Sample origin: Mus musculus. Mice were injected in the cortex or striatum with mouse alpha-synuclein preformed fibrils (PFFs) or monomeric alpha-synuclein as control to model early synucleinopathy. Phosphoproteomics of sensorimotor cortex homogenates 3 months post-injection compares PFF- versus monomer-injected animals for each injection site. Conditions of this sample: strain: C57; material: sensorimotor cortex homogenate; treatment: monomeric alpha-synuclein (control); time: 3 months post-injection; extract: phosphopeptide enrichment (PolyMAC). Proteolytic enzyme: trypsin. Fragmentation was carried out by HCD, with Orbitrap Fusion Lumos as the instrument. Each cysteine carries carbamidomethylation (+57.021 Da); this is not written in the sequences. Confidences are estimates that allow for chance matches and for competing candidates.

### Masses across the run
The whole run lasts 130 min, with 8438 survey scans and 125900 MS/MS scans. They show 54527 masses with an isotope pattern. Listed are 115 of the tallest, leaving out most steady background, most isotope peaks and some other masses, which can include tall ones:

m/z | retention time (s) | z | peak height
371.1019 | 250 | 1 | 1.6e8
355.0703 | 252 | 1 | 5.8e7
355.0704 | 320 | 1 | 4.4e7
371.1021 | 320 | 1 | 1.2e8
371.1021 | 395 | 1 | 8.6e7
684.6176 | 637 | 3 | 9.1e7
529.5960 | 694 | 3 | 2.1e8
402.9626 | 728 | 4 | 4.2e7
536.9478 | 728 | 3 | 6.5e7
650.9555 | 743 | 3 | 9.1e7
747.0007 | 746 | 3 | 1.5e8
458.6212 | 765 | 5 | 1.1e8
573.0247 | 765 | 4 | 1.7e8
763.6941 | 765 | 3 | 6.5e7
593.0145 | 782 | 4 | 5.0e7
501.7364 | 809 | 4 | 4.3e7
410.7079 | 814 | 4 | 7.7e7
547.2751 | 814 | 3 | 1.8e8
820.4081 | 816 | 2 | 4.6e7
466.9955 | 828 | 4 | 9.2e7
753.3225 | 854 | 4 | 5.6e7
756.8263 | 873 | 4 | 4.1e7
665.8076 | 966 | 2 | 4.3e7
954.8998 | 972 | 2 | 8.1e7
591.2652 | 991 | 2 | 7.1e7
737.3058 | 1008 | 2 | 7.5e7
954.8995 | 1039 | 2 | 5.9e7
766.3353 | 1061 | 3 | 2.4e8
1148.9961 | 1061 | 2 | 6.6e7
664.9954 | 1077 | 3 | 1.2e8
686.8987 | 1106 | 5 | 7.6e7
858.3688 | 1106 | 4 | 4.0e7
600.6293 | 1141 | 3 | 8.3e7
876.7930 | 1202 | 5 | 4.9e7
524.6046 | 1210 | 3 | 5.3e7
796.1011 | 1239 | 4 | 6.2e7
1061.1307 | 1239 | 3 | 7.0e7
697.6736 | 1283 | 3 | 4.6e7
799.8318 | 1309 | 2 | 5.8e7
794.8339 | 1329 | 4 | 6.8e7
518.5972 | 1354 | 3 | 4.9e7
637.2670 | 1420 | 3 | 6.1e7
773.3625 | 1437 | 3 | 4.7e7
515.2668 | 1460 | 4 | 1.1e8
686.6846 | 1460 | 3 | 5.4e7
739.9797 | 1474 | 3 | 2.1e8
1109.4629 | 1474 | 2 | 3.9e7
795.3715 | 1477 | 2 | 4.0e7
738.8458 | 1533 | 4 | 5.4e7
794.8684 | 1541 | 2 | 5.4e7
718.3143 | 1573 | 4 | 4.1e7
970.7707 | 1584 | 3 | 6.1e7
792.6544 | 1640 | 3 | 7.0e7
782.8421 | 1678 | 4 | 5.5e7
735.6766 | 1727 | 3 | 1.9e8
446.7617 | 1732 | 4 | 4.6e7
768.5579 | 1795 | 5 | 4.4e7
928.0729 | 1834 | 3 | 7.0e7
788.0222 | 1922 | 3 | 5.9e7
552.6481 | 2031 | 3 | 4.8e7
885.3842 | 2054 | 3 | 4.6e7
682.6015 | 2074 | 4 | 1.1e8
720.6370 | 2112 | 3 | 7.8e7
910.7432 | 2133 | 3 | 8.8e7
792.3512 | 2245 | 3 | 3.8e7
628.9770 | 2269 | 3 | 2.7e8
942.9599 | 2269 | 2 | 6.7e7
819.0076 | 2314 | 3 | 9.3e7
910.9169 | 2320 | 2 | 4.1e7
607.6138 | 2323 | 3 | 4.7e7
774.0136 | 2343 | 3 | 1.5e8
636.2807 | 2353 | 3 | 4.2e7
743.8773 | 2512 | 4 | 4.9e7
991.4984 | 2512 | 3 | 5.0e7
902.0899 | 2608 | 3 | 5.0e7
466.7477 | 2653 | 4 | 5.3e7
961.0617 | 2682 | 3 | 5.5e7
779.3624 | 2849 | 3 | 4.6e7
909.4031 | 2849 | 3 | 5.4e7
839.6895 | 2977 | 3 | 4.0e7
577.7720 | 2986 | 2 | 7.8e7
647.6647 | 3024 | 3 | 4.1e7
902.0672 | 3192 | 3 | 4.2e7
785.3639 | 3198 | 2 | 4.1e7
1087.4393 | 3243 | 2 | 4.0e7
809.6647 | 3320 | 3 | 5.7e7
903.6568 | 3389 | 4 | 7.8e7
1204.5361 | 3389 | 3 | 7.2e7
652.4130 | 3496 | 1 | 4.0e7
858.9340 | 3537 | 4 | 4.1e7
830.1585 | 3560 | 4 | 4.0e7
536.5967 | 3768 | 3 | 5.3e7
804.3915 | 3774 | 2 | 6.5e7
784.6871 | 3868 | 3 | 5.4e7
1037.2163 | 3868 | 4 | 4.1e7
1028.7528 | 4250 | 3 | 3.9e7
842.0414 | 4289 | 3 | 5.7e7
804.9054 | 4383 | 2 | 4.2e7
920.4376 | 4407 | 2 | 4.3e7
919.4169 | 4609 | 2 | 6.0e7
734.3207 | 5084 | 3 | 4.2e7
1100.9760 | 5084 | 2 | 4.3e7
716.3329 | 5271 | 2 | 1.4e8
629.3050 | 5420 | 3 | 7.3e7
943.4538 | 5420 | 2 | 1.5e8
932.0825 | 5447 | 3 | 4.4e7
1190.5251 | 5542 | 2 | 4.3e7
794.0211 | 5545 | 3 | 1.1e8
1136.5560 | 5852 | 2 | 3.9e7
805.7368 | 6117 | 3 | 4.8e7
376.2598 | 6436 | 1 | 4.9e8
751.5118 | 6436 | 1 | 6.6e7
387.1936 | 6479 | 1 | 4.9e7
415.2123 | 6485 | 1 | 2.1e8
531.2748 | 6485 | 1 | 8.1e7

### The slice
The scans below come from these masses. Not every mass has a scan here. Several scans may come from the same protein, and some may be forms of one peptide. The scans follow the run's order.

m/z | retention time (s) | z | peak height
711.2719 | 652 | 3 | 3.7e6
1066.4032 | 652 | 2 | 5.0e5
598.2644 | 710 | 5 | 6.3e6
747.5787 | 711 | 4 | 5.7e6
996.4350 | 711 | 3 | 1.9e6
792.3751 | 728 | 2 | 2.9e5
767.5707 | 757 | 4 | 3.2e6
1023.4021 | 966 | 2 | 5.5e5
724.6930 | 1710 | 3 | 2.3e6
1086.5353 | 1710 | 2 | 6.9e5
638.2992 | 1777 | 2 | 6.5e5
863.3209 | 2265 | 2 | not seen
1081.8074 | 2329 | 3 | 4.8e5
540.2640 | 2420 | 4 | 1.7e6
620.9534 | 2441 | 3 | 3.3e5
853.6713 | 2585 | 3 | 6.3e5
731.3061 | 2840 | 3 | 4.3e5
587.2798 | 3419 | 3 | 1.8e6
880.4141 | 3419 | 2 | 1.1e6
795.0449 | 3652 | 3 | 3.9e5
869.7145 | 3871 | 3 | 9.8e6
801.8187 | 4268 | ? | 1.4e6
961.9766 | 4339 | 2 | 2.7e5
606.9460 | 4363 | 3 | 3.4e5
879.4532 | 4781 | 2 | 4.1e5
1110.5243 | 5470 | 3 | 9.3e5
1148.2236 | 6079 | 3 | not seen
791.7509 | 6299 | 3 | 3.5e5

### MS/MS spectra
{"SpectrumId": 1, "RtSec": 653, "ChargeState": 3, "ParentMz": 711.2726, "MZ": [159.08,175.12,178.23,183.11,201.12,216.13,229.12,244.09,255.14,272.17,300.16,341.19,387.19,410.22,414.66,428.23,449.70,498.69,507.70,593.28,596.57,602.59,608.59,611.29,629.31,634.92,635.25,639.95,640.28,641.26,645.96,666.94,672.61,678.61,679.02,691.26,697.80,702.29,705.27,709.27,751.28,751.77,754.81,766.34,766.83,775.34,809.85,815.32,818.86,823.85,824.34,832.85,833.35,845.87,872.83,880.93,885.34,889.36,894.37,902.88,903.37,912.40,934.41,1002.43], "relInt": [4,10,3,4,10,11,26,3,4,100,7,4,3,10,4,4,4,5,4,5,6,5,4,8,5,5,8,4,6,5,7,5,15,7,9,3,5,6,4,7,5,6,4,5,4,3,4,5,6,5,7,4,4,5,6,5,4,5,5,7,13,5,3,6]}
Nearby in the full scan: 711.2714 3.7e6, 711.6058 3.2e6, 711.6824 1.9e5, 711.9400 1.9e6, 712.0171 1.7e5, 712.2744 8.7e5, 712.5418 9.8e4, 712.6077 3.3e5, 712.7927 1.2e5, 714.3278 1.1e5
Candidate: IDASKNEEDEGHS[Phospho]NSS[Phospho]PR (0.95)
Fragment ions: 272.17 = y2 | 229.12 = b2 | 216.13 = int(SK) | 175.12 = y1 | 201.12 = a2 | 300.16 = b3 | 678.61 = p-H3PO4+++ | 709.27 = y6-H3PO4 | 1002.43 = b9 | 697.80 = b13-H3PO4++ | 705.27 = p-H2O+++ | 341.19 = y3-H3PO4 | 754.81 = b14-H3PO4++ | 255.14 = y2-NH3 | 428.23 = y4-H3PO4 | 159.08 = int(AS) | 244.09 = int(NE) | 387.19 = b4

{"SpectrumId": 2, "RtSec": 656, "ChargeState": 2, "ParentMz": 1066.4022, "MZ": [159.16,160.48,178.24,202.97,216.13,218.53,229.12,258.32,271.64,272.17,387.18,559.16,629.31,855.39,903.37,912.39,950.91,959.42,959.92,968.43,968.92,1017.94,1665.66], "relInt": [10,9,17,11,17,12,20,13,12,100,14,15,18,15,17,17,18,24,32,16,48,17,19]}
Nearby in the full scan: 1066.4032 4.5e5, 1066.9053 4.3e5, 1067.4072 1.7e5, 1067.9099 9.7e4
Candidate: IDAS[Phospho]KNEEDEGHSNSS[Phospho]PR (0.35); else IDASKNEEDEGHS[Phospho]NSS[Phospho]PR (0.10); else IDASKNEEDEGHSNS[Phospho]S[Phospho]PR (0.05)
These differ only in where the modification sits.
Fragment ions (first sequence): 272.17 = y2 | 229.12 = b2 | 1665.66 = y14 | 629.31 = y6-H3PO4 | 903.37 = y16-H3PO4++

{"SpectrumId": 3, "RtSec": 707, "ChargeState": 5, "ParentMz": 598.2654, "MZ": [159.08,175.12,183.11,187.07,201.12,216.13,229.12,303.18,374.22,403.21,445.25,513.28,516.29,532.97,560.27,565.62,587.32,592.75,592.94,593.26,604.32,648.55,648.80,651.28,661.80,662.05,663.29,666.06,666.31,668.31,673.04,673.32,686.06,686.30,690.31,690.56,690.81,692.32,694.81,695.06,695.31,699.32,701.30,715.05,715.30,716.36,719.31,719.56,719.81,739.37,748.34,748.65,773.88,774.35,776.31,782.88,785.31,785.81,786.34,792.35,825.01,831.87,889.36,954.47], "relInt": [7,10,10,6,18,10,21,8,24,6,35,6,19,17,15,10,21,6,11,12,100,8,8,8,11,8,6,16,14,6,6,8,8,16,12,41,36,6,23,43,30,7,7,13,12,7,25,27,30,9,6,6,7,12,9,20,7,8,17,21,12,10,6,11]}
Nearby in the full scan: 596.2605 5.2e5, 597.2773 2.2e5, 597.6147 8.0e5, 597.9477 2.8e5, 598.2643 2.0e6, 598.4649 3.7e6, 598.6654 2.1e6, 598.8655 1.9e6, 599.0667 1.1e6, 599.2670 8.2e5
Candidate: IDASKNEEDEGHSNSS[Phospho]PRHTEAAAAQR (0.90); else IDASKNEEDEGHSNS[Phospho]SPRHTEAAAAQR (0.05)
These differ only in where the modification sits.
Fragment ions (first sequence): 604.32 = y11++ | 445.25 = y4 | 374.22 = y3 | 229.12 = b2 | 587.32 = y6 | 782.88 = y15-H3PO4++ | 516.29 = y5 | 201.12 = a2 | 825.01 = y22+++ | 954.47 = y9 | 831.87 = y15++ | 175.12 = y1 | 739.37 = y14-H3PO4++ | 303.18 = y2 | 403.21 = y11+++ | 663.29 = b12++

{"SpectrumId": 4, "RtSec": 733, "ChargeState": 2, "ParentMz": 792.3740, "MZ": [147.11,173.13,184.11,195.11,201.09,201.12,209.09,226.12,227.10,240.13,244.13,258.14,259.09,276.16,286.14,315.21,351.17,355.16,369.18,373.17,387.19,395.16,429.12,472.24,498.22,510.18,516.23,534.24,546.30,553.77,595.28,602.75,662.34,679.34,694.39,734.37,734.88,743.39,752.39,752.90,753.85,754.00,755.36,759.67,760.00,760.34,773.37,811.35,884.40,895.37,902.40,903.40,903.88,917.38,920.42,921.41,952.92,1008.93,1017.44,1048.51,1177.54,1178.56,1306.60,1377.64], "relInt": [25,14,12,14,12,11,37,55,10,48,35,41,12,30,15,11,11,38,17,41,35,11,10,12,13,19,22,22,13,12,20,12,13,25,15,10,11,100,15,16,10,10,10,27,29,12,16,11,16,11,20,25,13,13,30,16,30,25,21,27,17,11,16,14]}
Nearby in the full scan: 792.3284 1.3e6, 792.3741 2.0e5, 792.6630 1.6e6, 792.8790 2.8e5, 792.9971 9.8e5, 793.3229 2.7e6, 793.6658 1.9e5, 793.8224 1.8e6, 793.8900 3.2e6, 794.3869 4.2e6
Candidate: LYRMGQHYEEEK via the M+1 peak (0.80)
Fragment ions: 258.14 = y2-H2O | 387.19 = y3-H2O | 276.16 = y2 | 147.11 = y1 | 534.24 = y4 | 516.23 = y4-H2O | 1306.60 = y10

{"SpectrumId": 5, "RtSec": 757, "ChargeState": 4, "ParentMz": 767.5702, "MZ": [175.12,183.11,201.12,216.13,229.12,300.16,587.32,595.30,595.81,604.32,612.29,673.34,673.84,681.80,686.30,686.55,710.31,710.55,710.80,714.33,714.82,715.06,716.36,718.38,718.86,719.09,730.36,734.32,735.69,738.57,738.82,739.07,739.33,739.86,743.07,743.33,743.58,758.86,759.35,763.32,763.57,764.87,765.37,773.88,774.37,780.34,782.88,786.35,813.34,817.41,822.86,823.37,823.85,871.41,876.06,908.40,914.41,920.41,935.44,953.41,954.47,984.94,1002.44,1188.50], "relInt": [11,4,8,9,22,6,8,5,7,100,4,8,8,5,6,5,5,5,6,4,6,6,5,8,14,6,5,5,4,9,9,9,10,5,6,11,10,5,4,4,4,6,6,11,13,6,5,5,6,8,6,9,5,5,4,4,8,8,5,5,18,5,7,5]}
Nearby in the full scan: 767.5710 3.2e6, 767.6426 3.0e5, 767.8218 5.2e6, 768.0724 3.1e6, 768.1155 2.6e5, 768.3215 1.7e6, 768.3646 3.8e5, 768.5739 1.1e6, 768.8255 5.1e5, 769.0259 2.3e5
Compared with scan 3, the neutral mass is about 79.96 Da heavier. Recurring here: scan 3's b2, y1, y6, y9 and y11++.
Candidate: IDASKNEEDEGHS[Phospho]NSS[Phospho]PRHTEAAAAQR (0.55); else IDASKNEEDEGHSNS[Phospho]S[Phospho]PRHTEAAAAQR (0.25)
These differ only in where the modification sits.
Fragment ions (first sequence): 604.32 = y11++ | 229.12 = b2 | 954.47 = y9 | 743.33 = p-H3PO4++++ isotope | 175.12 = y1 | 743.58 = p-H3PO4++++ 2nd isotope | 216.13 = int(SK) | 823.37 = y15-H3PO4++ isotope | 201.12 = a2 | 817.41 = y8 | 587.32 = y6 | 595.81 = y11-NH3++ | 1002.44 = b9 | 300.16 = b3 | 822.86 = y15-H3PO4++ | 743.07 = p-H3PO4++++ | 716.36 = y7 | 1188.50 = b11 | 595.30 = y11-H2O++ | 612.29 = b6-NH3 | 763.32 = p-NH3++++ | 763.57 = p-NH3++++ isotope

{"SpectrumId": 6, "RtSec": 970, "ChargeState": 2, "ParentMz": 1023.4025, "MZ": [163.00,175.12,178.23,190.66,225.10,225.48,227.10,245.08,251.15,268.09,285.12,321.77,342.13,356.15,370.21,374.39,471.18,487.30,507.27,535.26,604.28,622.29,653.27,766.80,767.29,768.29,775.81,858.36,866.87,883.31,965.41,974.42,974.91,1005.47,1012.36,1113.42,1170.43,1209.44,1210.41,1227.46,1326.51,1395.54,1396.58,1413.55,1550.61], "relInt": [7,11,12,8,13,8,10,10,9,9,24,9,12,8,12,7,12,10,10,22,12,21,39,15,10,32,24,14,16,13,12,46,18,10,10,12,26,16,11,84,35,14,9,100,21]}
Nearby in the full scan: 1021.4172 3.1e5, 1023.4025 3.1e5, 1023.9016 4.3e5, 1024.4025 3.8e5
Candidate: SQS[Phospho]LHSVGGTEDDSSCGSR (0.55); else S[Phospho]QSLHSVGGTEDDSSCGSR (0.45)
These differ only in where the modification sits.
Fragment ions (first sequence): 1413.55 = y14 | 1227.46 = y12 | 974.42 = p-H3PO4++ | 653.27 = y6 | 1326.51 = y13 | 768.29 = y7 | 1170.43 = y11 | 775.81 = y15++ | 285.12 = b3-H3PO4 | 535.26 = b5-H3PO4 | 1550.61 = y15 | 622.29 = b6-H3PO4 | 866.87 = y17-H3PO4++ | 1209.44 = y12-H2O | 766.80 = y15-H2O++ | 858.36 = b8-H2O | 1395.54 = y14-H2O | 225.10 = int(HS) | 883.31 = y8 | 1113.42 = y10 | 175.12 = y1 | 1210.41 = y12-NH3 | 767.29 = y15-NH3++ | 1012.36 = y9 | 251.15 = int(LH)

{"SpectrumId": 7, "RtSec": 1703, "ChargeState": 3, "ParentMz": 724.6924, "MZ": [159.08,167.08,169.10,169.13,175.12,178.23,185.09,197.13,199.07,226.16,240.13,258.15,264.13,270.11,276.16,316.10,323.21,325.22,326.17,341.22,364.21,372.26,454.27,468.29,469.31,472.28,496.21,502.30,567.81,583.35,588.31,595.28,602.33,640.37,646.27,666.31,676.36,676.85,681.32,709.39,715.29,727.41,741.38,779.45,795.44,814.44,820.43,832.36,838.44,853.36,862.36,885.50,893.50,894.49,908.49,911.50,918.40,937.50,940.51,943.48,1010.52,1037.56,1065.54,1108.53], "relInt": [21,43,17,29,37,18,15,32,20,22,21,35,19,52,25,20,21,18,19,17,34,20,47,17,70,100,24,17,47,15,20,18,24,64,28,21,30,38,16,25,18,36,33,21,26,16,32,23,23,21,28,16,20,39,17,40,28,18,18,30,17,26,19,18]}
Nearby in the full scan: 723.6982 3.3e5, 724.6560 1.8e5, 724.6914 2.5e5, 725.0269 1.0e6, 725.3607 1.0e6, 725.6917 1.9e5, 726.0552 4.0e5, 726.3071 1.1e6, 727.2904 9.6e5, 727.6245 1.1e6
Candidate: ASEPVKEPVQTAQS[Phospho]PAPVEK (0.90); else ASEPVKEPVQT[Phospho]AQSPAPVEK (0.10)
These differ only in where the modification sits.
Fragment ions (first sequence): 472.28 = y4 | 640.37 = y6 | 270.11 = b3-H2O | 454.27 = y4-H2O | 258.15 = y2-H2O | 741.38 = b7 | 820.43 = b8-H2O | 918.40 = y8-NH3 | 1037.56 = a10 | 709.39 = y7-H3PO4 | 276.16 = y2 | 838.44 = b8 | 159.08 = b2 | 1065.54 = b10 | 326.17 = int(EPV) | 937.50 = b9 | 325.22 = int(PVK) | 908.49 = y9-H3PO4

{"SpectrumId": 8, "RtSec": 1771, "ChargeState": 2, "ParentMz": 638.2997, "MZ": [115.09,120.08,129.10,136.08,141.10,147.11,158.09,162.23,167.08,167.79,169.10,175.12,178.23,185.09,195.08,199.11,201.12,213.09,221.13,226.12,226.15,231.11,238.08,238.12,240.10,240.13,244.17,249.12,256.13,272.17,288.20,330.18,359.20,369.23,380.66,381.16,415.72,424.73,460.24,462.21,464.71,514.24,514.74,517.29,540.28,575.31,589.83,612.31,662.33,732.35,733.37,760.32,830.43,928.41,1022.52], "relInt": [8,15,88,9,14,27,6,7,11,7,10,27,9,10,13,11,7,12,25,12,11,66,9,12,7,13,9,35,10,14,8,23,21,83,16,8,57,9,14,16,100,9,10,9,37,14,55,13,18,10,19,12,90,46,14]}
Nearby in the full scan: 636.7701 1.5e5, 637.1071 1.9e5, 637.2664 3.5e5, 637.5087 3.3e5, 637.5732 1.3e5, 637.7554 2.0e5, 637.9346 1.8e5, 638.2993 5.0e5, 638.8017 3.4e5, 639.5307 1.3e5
Candidate: FTVPASHS[Phospho]PPR (0.95)
Fragment ions: 464.71 = y8++ | 830.43 = y8-H3PO4 | 369.23 = y3 | 231.11 = b2-H2O | 415.72 = y8-H3PO4++ | 928.41 = y8 | 249.12 = b2 | 175.12 = y1 | 221.13 = a2 | 330.18 = b3-H2O | 733.37 = y7-H3PO4 | 662.33 = y6-H3PO4 | 380.66 = y6++ | 120.08 = immonium F | 141.10 = int(PA-CO) | 575.31 = y5-H3PO4 | 272.17 = y2 | 238.12 = int(PAS-H2O) | 760.32 = y6 | 256.13 = int(PAS) | 169.10 = int(PA) | 514.74 = y9++ isotope | 514.24 = y9++ | 201.12 = int(TV) | 158.09 = y1-NH3

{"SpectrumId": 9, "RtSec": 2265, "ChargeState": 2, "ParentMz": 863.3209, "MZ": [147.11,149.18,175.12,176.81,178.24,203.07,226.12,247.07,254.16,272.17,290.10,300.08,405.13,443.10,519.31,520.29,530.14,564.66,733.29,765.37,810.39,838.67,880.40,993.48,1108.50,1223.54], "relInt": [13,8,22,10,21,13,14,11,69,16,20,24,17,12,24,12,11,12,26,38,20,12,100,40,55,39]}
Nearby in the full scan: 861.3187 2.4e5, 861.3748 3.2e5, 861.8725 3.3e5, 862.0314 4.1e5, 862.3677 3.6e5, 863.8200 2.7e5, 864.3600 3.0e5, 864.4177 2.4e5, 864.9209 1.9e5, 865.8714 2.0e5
Candidate: RPPPAMDDLDDDSDS[Phospho] (0.85); else RPPPAMDDLDDDS[Phospho]DS (0.15)
These differ only in where the modification sits.
Fragment ions (first sequence): 880.40 = b8 | 254.16 = b2 | 1108.50 = b10 | 993.48 = b9 | 1223.54 = b11 | 765.37 = b7 | 519.31 = b5 | 290.10 = y3-H3PO4 | 405.13 = y4-H3PO4 | 203.07 = y2-H3PO4 | 247.07 = int(MD)

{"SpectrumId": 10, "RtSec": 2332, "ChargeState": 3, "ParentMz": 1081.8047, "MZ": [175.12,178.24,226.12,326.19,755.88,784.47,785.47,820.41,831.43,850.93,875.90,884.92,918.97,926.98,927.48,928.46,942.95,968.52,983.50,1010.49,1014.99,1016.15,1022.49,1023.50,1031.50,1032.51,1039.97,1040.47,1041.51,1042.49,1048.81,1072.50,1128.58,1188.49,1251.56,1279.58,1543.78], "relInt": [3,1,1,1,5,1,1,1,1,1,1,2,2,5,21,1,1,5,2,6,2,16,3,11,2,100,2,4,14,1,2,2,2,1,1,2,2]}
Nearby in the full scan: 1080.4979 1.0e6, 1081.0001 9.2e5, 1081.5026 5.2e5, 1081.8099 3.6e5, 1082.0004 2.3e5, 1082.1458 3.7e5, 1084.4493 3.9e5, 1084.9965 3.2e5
Candidate: RIQVQEVDGS[Phospho]S[Phospho]DEEPERPAEASATSAPAR via the M+1 peak (0.90)
Fragment ions: 1032.51 = y11 isotope | 755.88 = y15++ | 968.52 = b8 | 175.12 = y1 | 1031.50 = y11 | 1048.81 = p-H3PO4+++ | 884.92 = y17++ | 1128.58 = y12 | 820.41 = y16++ | 831.43 = y9 | 326.19 = y3-NH3

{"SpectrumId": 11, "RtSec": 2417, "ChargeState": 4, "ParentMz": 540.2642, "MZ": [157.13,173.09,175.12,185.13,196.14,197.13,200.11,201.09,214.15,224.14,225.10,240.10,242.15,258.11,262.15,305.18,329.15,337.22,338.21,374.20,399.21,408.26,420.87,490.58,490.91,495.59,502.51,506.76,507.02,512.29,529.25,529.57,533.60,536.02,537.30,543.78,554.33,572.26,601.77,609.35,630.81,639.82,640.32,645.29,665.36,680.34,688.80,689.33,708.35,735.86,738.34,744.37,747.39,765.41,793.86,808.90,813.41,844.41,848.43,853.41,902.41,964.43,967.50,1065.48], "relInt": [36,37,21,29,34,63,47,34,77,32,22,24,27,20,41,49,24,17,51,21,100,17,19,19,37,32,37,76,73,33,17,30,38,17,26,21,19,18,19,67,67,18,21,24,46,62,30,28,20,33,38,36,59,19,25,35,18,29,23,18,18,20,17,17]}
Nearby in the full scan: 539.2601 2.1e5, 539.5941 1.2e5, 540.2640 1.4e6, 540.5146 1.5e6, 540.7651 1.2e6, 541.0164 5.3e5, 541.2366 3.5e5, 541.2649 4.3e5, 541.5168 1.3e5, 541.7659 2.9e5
Candidate: QLLAEQVSSHTTSS[Phospho]PLHSR (0.65); else QLLAEQVSSHTTS[Phospho]SPLHSR (0.25); else QLLAEQVSSHTT[Phospho]SSPLHSR (0.05)
These differ only in where the modification sits.
Fragment ions (first sequence): 399.21 = y3 | 214.15 = a2 | 609.35 = y5 | 338.21 = b3-NH3 | 305.18 = y5++ | 200.11 = y3++ | 665.36 = b6-H2O | 262.15 = y2 | 738.34 = y13++ | 173.09 = int(AE-CO) | 157.13 = int(LA-CO) | 201.09 = int(AE) | 512.29 = y4 | 224.14 = b2-H2O | 688.80 = y12++ | 185.13 = int(LA) | 242.15 = b2 | 537.30 = b5-H2O | 793.86 = y14-NH3++ | 240.10 = int(EQ-H2O) | 329.15 = int(AEQ) | 645.29 = y11++ | 225.10 = int(SH) | 640.32 = b12-NH3++ isotope | 175.12 = y1 | 964.43 = y8 | 258.11 = int(EQ) | 601.77 = y10++ | 765.41 = b7-NH3 | 853.41 = y16-H3PO4++ | 902.41 = y16++ | 639.82 = b12-NH3++ | 967.50 = y9-H3PO4 | 1065.48 = y9 | 337.22 = b3-H2O | 408.26 = b4-H2O

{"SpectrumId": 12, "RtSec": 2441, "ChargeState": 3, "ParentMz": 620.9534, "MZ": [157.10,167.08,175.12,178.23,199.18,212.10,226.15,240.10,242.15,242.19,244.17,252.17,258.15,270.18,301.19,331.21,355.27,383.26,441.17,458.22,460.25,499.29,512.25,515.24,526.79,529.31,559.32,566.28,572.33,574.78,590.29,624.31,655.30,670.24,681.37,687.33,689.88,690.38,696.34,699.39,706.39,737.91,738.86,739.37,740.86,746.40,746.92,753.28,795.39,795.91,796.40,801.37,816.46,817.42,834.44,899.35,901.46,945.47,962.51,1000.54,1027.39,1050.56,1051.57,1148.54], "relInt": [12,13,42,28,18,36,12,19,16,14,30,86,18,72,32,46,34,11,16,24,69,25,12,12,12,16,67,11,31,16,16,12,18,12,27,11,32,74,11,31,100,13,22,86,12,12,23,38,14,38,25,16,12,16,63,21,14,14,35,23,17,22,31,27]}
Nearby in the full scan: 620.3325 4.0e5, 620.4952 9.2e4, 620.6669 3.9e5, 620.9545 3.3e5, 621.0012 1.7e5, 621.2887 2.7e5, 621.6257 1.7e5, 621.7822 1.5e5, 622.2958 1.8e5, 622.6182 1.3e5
Candidate: RTS[Phospho]MGGTQQQFVEGVR (0.80); else RT[Phospho]SMGGTQQQFVEGVR (0.20)
These differ only in where the modification sits.
Fragment ions (first sequence): 706.39 = y6 | 460.25 = y4 | 559.32 = y5 | 834.44 = y7 | 331.21 = y3 | 175.12 = y1 | 753.28 = b7-H2O | 962.51 = y8 | 458.22 = b4-H3PO4 | 899.35 = b8 | 258.15 = b2 | 1027.39 = b9 | 441.17 = b8-H2O++ | 801.37 = b8-H3PO4 | 817.42 = y7-NH3 | 945.47 = y8-NH3 | 515.24 = b5-H3PO4 | 670.24 = b6

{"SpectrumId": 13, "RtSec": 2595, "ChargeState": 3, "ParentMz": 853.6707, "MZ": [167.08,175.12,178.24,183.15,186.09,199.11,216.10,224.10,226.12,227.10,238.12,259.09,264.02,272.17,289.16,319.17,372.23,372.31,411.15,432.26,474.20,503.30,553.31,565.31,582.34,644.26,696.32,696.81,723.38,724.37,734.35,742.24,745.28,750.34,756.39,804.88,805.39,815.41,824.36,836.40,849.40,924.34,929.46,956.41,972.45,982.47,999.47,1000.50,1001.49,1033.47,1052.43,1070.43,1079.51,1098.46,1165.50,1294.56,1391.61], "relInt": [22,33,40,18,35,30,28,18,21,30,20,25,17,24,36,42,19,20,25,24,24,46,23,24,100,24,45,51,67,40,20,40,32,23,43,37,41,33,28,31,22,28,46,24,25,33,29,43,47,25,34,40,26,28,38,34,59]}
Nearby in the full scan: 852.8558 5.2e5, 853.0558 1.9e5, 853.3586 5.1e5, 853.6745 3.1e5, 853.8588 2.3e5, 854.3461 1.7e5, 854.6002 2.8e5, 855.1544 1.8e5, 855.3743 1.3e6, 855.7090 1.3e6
Candidate: SRS[Phospho]ESDLSQPES[Phospho]DEEGYALSGR (0.35); else S[Phospho]RSESDLSQPES[Phospho]DEEGYALSGR (0.25); else SRSES[Phospho]DLSQPES[Phospho]DEEGYALSGR (0.25)
These differ only in where the modification sits.
Fragment ions (first sequence): 723.38 = y7 | 1391.61 = y13-H3PO4 | 503.30 = y5 | 696.32 = y13-H3PO4++ | 319.17 = y3 | 742.24 = b6 | 1070.43 = b9 | 1294.56 = y12-H3PO4 | 175.12 = y1 | 924.34 = b8-H2O | 972.45 = b9-H3PO4 | 644.26 = b6-H3PO4 | 432.26 = y4

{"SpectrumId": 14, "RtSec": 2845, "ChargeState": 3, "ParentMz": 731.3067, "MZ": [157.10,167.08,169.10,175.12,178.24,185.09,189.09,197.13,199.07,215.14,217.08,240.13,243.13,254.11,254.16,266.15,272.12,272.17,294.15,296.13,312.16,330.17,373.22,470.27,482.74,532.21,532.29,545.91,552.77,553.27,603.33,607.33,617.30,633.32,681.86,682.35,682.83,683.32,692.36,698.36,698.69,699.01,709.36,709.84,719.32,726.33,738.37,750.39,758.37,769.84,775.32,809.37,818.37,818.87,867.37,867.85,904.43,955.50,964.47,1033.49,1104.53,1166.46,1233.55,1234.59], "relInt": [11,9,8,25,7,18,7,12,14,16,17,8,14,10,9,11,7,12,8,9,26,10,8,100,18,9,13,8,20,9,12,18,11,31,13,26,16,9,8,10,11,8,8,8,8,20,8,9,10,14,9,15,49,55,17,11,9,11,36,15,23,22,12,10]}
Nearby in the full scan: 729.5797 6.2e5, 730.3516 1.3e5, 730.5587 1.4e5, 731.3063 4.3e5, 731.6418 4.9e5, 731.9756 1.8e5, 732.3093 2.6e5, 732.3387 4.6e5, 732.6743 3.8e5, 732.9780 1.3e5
Candidate: ESLEPSSMEAS[Phospho]PEMHPPTR (0.99)
Fragment ions: 470.27 = y4 | 818.87 = y15-H3PO4++ isotope | 818.37 = y15-H3PO4++ | 964.47 = y8 | 312.16 = b3-H2O | 175.12 = y1 | 1104.53 = y10-H3PO4 | 726.33 = y13-H3PO4++ | 552.77 = y10-H3PO4++ | 482.74 = y8++ | 607.33 = y5 | 185.09 = int(PS) | 217.08 = b2 | 867.37 = y15++ | 215.14 = int(LE-CO) | 1033.49 = y9-H3PO4 | 243.13 = int(LE) | 199.07 = b2-H2O | 769.84 = y14-H3PO4++ | 1233.55 = y11-H3PO4 | 617.30 = y11-H3PO4++ | 157.10 = int(PS-CO) | 330.17 = b3 | 254.11 = int(PSS-H2O) | 775.32 = y13++ | 167.08 = int(PS-H2O) | 532.21 = int(PSSME) | 373.22 = y3 | 738.37 = y6 | 189.09 = a2 | 272.12 = int(PSS)

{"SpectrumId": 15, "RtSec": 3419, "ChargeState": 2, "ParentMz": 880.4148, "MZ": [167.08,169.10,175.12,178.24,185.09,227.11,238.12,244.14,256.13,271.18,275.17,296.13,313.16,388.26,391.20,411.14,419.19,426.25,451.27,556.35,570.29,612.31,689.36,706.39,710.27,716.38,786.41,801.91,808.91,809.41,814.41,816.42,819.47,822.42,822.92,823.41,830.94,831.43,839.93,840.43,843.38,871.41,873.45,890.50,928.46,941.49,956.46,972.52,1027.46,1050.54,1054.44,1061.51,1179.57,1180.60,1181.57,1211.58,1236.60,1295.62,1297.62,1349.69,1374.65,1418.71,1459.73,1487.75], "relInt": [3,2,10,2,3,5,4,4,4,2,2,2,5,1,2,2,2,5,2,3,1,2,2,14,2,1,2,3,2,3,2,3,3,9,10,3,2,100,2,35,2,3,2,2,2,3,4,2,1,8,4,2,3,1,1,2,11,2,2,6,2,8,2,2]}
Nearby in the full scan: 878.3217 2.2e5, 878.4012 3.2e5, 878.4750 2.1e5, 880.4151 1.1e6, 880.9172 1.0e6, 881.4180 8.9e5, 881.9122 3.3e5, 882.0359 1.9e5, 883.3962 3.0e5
Candidate: SRS[Phospho]IGECALPSAYIR (0.99)
Fragment ions: 831.43 = p-H3PO4++ | 706.39 = y6 | 1236.60 = y11 | 175.12 = y1 | 1050.54 = y9 | 1418.71 = y13-H3PO4 | 1349.69 = y12 | 227.11 = b2-NH3 | 426.25 = b4-H3PO4 | 313.16 = b3-H3PO4 | 956.46 = b9-H3PO4 | 238.12 = int(PSA-H2O) | 1054.44 = b9 | 244.14 = b2 | 256.13 = int(PSA) | 819.47 = y7 | 167.08 = int(PS-H2O) | 185.09 = int(PS) | 871.41 = p-H2O++ | 689.36 = y6-NH3 | 612.31 = b6-H3PO4 | 890.50 = y8 | 411.14 = b3 | 1374.65 = b13-H3PO4 | 271.18 = y2-NH3 | 419.19 = int(PSAY) | 1211.58 = b12-H3PO4 | 843.38 = b8-H3PO4 | 451.27 = y3

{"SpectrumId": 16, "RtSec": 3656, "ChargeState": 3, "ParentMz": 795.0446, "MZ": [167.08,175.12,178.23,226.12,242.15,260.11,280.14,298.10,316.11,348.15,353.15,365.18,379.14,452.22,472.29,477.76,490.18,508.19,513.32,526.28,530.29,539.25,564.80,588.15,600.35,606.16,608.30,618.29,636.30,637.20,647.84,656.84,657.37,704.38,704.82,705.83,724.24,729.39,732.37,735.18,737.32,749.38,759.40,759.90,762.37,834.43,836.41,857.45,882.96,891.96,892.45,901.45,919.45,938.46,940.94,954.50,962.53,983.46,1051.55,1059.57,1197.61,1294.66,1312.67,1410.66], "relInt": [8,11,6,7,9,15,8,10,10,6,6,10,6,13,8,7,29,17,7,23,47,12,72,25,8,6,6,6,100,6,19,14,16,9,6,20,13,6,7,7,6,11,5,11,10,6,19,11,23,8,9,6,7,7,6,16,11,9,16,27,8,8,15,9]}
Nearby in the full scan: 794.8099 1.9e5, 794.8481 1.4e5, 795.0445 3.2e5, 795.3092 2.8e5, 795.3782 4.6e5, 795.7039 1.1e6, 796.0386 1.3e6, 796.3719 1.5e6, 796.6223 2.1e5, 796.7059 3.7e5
Candidate: VCVGSPPGPGLGSS[Phospho]PPGAEGAPSLR (0.65); else VCVGSPPGPGLGS[Phospho]SPPGAEGAPSLR (0.20); else VCVGS[Phospho]PPGPGLGSSPPGAEGAPSLR (0.05)
These differ only in where the modification sits.
Fragment ions (first sequence): 526.28 = y11++ | 954.50 = y10 | 1051.55 = y11 | 260.11 = b2 | 857.45 = y9 | 175.12 = y1 | 762.37 = p-H3PO4+++ | 600.35 = y6 | 891.96 = y20-H3PO4++ | 472.29 = y4 | 477.76 = y10++ | 729.39 = y7 | 940.94 = y20++

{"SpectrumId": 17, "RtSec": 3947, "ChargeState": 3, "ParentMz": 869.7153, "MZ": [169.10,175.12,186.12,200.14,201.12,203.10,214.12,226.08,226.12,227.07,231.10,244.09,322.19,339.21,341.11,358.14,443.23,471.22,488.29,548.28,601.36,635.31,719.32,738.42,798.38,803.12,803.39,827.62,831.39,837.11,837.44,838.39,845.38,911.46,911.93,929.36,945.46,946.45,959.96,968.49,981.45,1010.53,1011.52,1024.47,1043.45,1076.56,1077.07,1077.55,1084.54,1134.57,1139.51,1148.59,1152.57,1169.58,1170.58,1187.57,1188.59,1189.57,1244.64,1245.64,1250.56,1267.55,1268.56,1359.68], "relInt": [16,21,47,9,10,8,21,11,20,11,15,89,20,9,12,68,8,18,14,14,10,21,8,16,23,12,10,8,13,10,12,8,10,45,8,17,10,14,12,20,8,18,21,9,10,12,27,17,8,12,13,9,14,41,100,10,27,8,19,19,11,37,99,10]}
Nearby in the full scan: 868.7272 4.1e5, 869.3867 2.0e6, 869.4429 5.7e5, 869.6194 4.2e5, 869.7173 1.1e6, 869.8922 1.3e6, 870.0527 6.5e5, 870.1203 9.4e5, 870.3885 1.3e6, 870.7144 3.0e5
Candidate: NVTES[Phospho]SSFSGGDNPHVLYSPEFR via the M+1 peak (0.30); else NVTESS[Phospho]SFSGGDNPHVLYSPEFR via the M+1 peak (0.15); else NVT[Phospho]ESSSFSGGDNPHVLYSPEFR via the M+1 peak (0.15); else NVTESSSFS[Phospho]GGDNPHVLYSPEFR via the M+1 peak (0.15)
These differ only in where the modification sits.
Fragment ions (first sequence): 186.12 = a2 | 911.46 = y7 | 798.38 = y6 | 1011.52 = y8 isotope | 175.12 = y1 | 635.31 = y5 | 214.12 = b2 | 226.12 = y3++ | 322.19 = y2 | 1245.64 = y10 isotope | 1244.64 = y10 | 1010.53 = y8 | 548.28 = y4

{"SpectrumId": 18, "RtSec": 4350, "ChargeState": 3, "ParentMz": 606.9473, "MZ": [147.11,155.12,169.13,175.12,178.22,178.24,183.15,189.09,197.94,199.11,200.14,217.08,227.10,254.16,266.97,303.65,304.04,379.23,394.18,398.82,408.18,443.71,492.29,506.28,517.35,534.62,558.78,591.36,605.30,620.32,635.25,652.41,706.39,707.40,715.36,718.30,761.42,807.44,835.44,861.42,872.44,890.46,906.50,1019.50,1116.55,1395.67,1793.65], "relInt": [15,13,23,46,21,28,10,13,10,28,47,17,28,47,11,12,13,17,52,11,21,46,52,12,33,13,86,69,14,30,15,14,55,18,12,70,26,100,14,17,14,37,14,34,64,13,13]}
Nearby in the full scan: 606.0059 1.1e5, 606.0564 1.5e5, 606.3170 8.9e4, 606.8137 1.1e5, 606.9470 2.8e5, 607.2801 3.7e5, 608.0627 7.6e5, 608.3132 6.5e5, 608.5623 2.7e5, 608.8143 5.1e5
Candidate: RPS[Phospho]VDT[Phospho]PVTDVGFLR (0.99)
Fragment ions: 807.44 = y7 | 718.30 = b6-H3PO4 | 591.36 = y5 | 706.39 = y6 | 492.29 = y4 | 254.16 = b2 | 175.12 = y1 | 408.18 = b7-H3PO4++ | 635.25 = b5 | 906.50 = y8

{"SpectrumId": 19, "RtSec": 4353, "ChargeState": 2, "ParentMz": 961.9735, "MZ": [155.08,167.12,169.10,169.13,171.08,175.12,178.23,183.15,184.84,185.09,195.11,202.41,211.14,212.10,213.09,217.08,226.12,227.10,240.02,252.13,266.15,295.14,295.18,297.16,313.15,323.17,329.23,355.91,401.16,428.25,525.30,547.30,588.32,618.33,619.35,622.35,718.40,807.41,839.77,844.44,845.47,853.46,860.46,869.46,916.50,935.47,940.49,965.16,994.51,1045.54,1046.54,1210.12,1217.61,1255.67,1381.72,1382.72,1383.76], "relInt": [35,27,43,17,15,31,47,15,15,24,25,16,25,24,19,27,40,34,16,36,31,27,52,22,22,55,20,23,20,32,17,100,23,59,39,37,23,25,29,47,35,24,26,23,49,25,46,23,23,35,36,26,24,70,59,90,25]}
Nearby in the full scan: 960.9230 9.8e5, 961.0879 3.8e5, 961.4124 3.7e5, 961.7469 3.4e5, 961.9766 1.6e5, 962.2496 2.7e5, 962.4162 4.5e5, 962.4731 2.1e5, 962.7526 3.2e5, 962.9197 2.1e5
Candidate: AASTLGS[Phospho]PLEAQVAPGFAR (0.90)
Fragment ions: 547.30 = y5 | 1382.72 = y14-H3PO4 isotope | 1255.67 = y12 | 618.33 = y6 | 1381.72 = y14-H3PO4 | 916.50 = y9 | 226.12 = int(APG) | 619.35 = y12-H2O++ | 1046.54 = y10 isotope | 1045.54 = y10 | 845.47 = y8 | 175.12 = y1 | 212.10 = b3-H2O | 313.15 = b4-H2O

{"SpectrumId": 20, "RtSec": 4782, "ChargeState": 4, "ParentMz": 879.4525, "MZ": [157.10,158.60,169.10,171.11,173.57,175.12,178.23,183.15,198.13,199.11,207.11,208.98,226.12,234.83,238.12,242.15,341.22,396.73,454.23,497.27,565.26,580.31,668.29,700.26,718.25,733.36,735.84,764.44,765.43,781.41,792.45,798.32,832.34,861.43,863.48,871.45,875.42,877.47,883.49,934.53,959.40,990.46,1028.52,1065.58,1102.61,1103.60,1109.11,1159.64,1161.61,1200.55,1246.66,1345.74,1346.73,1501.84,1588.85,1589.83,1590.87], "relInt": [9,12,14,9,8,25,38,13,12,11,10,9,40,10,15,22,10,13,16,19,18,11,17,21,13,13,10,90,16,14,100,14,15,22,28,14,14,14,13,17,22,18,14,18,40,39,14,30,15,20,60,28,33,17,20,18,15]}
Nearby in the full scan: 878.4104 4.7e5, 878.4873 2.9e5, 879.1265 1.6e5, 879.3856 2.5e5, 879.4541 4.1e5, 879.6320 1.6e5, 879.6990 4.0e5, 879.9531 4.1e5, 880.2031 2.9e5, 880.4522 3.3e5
Candidate: AHSS[Phospho]PASLQLGAVSPGTLTASGVVSGPAAAPAAQHLR (0.65); else AHS[Phospho]SPASLQLGAVSPGTLTASGVVSGPAAAPAAQHLR (0.25)
These differ only in where the modification sits.
Fragment ions (first sequence): 792.45 = y7 | 1246.66 = y13 | 1102.61 = y11 | 226.12 = int(GPA) | 1159.64 = y12 | 863.48 = y8 | 1345.74 = y14 | 175.12 = y1 | 861.43 = b9-H3PO4 | 959.40 = b9 | 242.15 = int(LQ) | 700.26 = b7-H2O | 1200.55 = b12 | 1588.85 = y17 | 497.27 = int(PASLQ) | 565.26 = b11++ | 1501.84 = y16 | 934.53 = y9 | 169.10 = int(PA) | 718.25 = b7 | 733.36 = b8-H3PO4 | 396.73 = y7++ | 341.22 = int(LGAV) | 157.10 = int(GV) | 171.11 = int(LG)

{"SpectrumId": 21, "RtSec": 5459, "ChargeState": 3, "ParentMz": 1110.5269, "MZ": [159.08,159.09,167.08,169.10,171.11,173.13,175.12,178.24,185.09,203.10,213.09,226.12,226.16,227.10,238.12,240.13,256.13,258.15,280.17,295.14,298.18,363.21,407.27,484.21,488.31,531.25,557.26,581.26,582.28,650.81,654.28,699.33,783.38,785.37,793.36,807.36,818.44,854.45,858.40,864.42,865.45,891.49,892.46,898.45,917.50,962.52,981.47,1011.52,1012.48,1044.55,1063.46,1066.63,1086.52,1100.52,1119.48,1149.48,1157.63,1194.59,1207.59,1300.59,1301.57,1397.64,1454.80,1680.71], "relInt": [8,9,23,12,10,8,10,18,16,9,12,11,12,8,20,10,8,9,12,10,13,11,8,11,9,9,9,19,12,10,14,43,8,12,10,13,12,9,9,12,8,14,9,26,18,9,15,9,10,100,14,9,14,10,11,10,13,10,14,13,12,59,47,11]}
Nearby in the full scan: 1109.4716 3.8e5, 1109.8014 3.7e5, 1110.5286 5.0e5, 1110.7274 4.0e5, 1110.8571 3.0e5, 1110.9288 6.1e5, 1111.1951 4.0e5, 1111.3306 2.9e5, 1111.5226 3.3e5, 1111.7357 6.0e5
Candidate: ASGSLS[Phospho]PPVLAPLS[Phospho]PGVEIPPSHDLSLESCR (0.70); else ASGS[Phospho]LSPPVLAPLS[Phospho]PGVEIPPSHDLSLESCR (0.15)
These differ only in where the modification sits.
Fragment ions (first sequence): 1397.64 = y12 | 699.33 = y12++ | 981.47 = y18-H3PO4++ | 891.49 = b10-H3PO4 | 1300.59 = y11 | 864.42 = y7 | 175.12 = y1 | 650.81 = y11++ | 240.13 = int(GSL-H2O) | 258.15 = int(GSL) | 962.52 = b11-H3PO4 | 407.27 = int(PPVL) | 159.08 = b2

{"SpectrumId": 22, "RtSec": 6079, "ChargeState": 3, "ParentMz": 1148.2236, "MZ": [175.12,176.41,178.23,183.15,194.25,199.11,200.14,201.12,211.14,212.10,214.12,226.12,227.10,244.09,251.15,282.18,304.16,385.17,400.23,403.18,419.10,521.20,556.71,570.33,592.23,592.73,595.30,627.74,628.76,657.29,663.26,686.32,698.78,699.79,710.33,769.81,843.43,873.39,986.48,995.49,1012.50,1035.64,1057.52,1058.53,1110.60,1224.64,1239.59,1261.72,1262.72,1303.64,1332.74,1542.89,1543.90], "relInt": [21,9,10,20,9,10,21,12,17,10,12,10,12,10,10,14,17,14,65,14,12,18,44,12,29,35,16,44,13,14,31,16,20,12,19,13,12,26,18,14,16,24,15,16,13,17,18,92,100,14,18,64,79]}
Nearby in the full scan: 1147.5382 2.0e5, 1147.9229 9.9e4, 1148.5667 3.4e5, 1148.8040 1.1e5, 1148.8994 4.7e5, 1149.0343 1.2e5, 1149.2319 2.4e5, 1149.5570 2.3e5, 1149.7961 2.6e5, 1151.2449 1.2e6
Candidate: T[Phospho]NSICDGAAAAAAAAAAASGFPLAPEPAALLAVPGAR (0.40); else TNS[Phospho]ICDGAAAAAAAAAAASGFPLAPEPAALLAVPGAR (0.20)
These differ only in where the modification sits.
Fragment ions (first sequence): 1262.72 = y13 isotope | 1261.72 = y13 | 1543.90 = y16 isotope | 400.23 = y4 | 1542.89 = y16 | 1035.64 = y11 | 175.12 = y1 | 1332.74 = y14 | 282.18 = int(PLA) | 570.33 = y6 | 214.12 = int(AAA) | 226.12 = int(PGA) | 244.09 = int(DGA)

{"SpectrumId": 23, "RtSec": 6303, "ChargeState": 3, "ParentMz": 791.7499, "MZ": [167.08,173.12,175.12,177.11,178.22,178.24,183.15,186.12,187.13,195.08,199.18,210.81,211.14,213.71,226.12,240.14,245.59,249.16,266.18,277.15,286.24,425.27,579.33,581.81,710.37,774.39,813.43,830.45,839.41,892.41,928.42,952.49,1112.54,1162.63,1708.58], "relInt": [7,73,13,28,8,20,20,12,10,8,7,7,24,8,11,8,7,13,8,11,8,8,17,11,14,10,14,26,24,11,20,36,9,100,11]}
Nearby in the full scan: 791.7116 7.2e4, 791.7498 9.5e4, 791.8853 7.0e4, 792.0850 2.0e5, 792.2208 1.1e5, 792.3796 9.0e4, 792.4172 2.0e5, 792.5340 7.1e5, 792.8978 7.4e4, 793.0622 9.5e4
Candidate: LSTS[Phospho]PPPPAIAVPLLEMGFSLR (0.65); else LS[Phospho]TSPPPPAIAVPLLEMGFSLR (0.15); else LST[Phospho]SPPPPAIAVPLLEMGFSLR (0.10)
These differ only in where the modification sits.
Fragment ions (first sequence): 1162.63 = y10 | 952.49 = y8 | 830.45 = b9-H3PO4 | 839.41 = y7 | 211.14 = int(PL) | 183.15 = int(PL-CO) | 928.42 = b9 | 579.33 = y5 | 710.37 = y6 | 175.12 = y1 | 581.81 = y10++ | 1112.54 = b11

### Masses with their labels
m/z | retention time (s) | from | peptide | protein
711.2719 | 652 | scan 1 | IDASKNEEDEGHS[Phospho]NSS[Phospho]PR | Hnrnpd
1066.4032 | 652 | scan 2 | IDAS[Phospho]KNEEDEGHSNSS[Phospho]PR (only a guess) | Hnrnpd, if the peptide is right
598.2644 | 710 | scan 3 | IDASKNEEDEGHSNSS[Phospho]PRHTEAAAAQR (site uncertain) | Hnrnpd
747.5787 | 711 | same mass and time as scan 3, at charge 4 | IDASKNEEDEGHSNSS[Phospho]PRHTEAAAAQR (site uncertain) | Hnrnpd
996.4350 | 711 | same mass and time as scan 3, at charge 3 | IDASKNEEDEGHSNSS[Phospho]PRHTEAAAAQR (site uncertain) | Hnrnpd
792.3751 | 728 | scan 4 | LYRMGQHYEEEK via the M+1 peak (uncertain) | Begain, if the peptide is right
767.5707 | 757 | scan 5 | IDASKNEEDEGHS[Phospho]NSS[Phospho]PRHTEAAAAQR (site uncertain) | Hnrnpd
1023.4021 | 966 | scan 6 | SQS[Phospho]LHSVGGTEDDSSCGSR (site uncertain) | Nyap2
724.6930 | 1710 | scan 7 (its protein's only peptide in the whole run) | ASEPVKEPVQTAQS[Phospho]PAPVEK (site uncertain) | Scaf8 (rests on one peptide)
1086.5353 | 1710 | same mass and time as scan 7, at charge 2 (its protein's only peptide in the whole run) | ASEPVKEPVQTAQS[Phospho]PAPVEK (site uncertain) | Scaf8 (rests on one peptide)
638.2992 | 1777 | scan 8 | FTVPASHS[Phospho]PPR | Nyap2
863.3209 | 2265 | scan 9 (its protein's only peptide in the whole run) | RPPPAMDDLDDDSDS[Phospho] (site uncertain) | Ptges3l (rests on one peptide)
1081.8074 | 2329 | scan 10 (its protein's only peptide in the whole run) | RIQVQEVDGS[Phospho]S[Phospho]DEEPERPAEASATSAPAR via the M+1 peak | Spag1 (rests on one peptide)
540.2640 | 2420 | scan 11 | QLLAEQVSSHTTSS[Phospho]PLHSR (site uncertain) | Stx16
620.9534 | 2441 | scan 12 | RTS[Phospho]MGGTQQQFVEGVR (site uncertain) | Ctnnb1
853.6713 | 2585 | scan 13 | SRS[Phospho]ESDLSQPES[Phospho]DEEGYALSGR (site uncertain) | Herc1
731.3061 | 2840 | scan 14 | ESLEPSSMEAS[Phospho]PEMHPPTR | Begain
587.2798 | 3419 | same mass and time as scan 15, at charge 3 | SRS[Phospho]IGECALPSAYIR | Ralgapa1
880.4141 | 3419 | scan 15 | SRS[Phospho]IGECALPSAYIR | Ralgapa1
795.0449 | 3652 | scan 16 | VCVGSPPGPGLGSS[Phospho]PPGAEGAPSLR (site uncertain) | Ulk2
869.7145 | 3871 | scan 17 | NVTES[Phospho]SSFSGGDNPHVLYSPEFR via the M+1 peak (only a guess) | Mag, if the peptide is right
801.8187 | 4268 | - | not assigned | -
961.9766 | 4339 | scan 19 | AASTLGS[Phospho]PLEAQVAPGFAR | Begain
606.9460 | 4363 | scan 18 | RPS[Phospho]VDT[Phospho]PVTDVGFLR | Begain
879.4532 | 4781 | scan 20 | AHSS[Phospho]PASLQLGAVSPGTLTASGVVSGPAAAPAAQHLR (site uncertain) | Yap1
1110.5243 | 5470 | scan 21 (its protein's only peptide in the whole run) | ASGSLS[Phospho]PPVLAPLS[Phospho]PGVEIPPSHDLSLESCR (site uncertain) | Sh2b1 (rests on one peptide)
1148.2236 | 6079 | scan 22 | T[Phospho]NSICDGAAAAAAAAAAASGFPLAPEPAALLAVPGAR (only a guess) | Fbxo41, if the peptide is right
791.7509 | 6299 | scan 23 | LSTS[Phospho]PPPPAIAVPLLEMGFSLR (site uncertain) | Herc1

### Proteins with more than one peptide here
- Scans 1, 3 and 5: 2 peptides of Heterogeneous nuclear ribonucleoprotein D0 (Hnrnpd, Q60668). These scans cover residues 68-94 of its 355 residues. Scan 2 may belong here too.
- Scans 6 and 8: 2 peptides of Neuronal tyrosine-phosphorylated phosphoinositide-3-kinase adapter 2 (Nyap2, Q8BM65). These scans cover residues 118-136 and 177-187 of its 682 residues.
- Scans 13 and 23: 2 peptides of HECT-type E3 ubiquitin transferase (Herc1, E9PZP8). These scans cover residues 1510-1531 and 2742-2763 of its 4859 residues.
- Scans 14, 18 and 19: 3 peptides of Brain-enriched guanylate kinase-associated protein (Begain, Q68EF6). These scans cover residues 244-258, 351-369 and 550-568 of its 600 residues. Scan 4 may belong here too.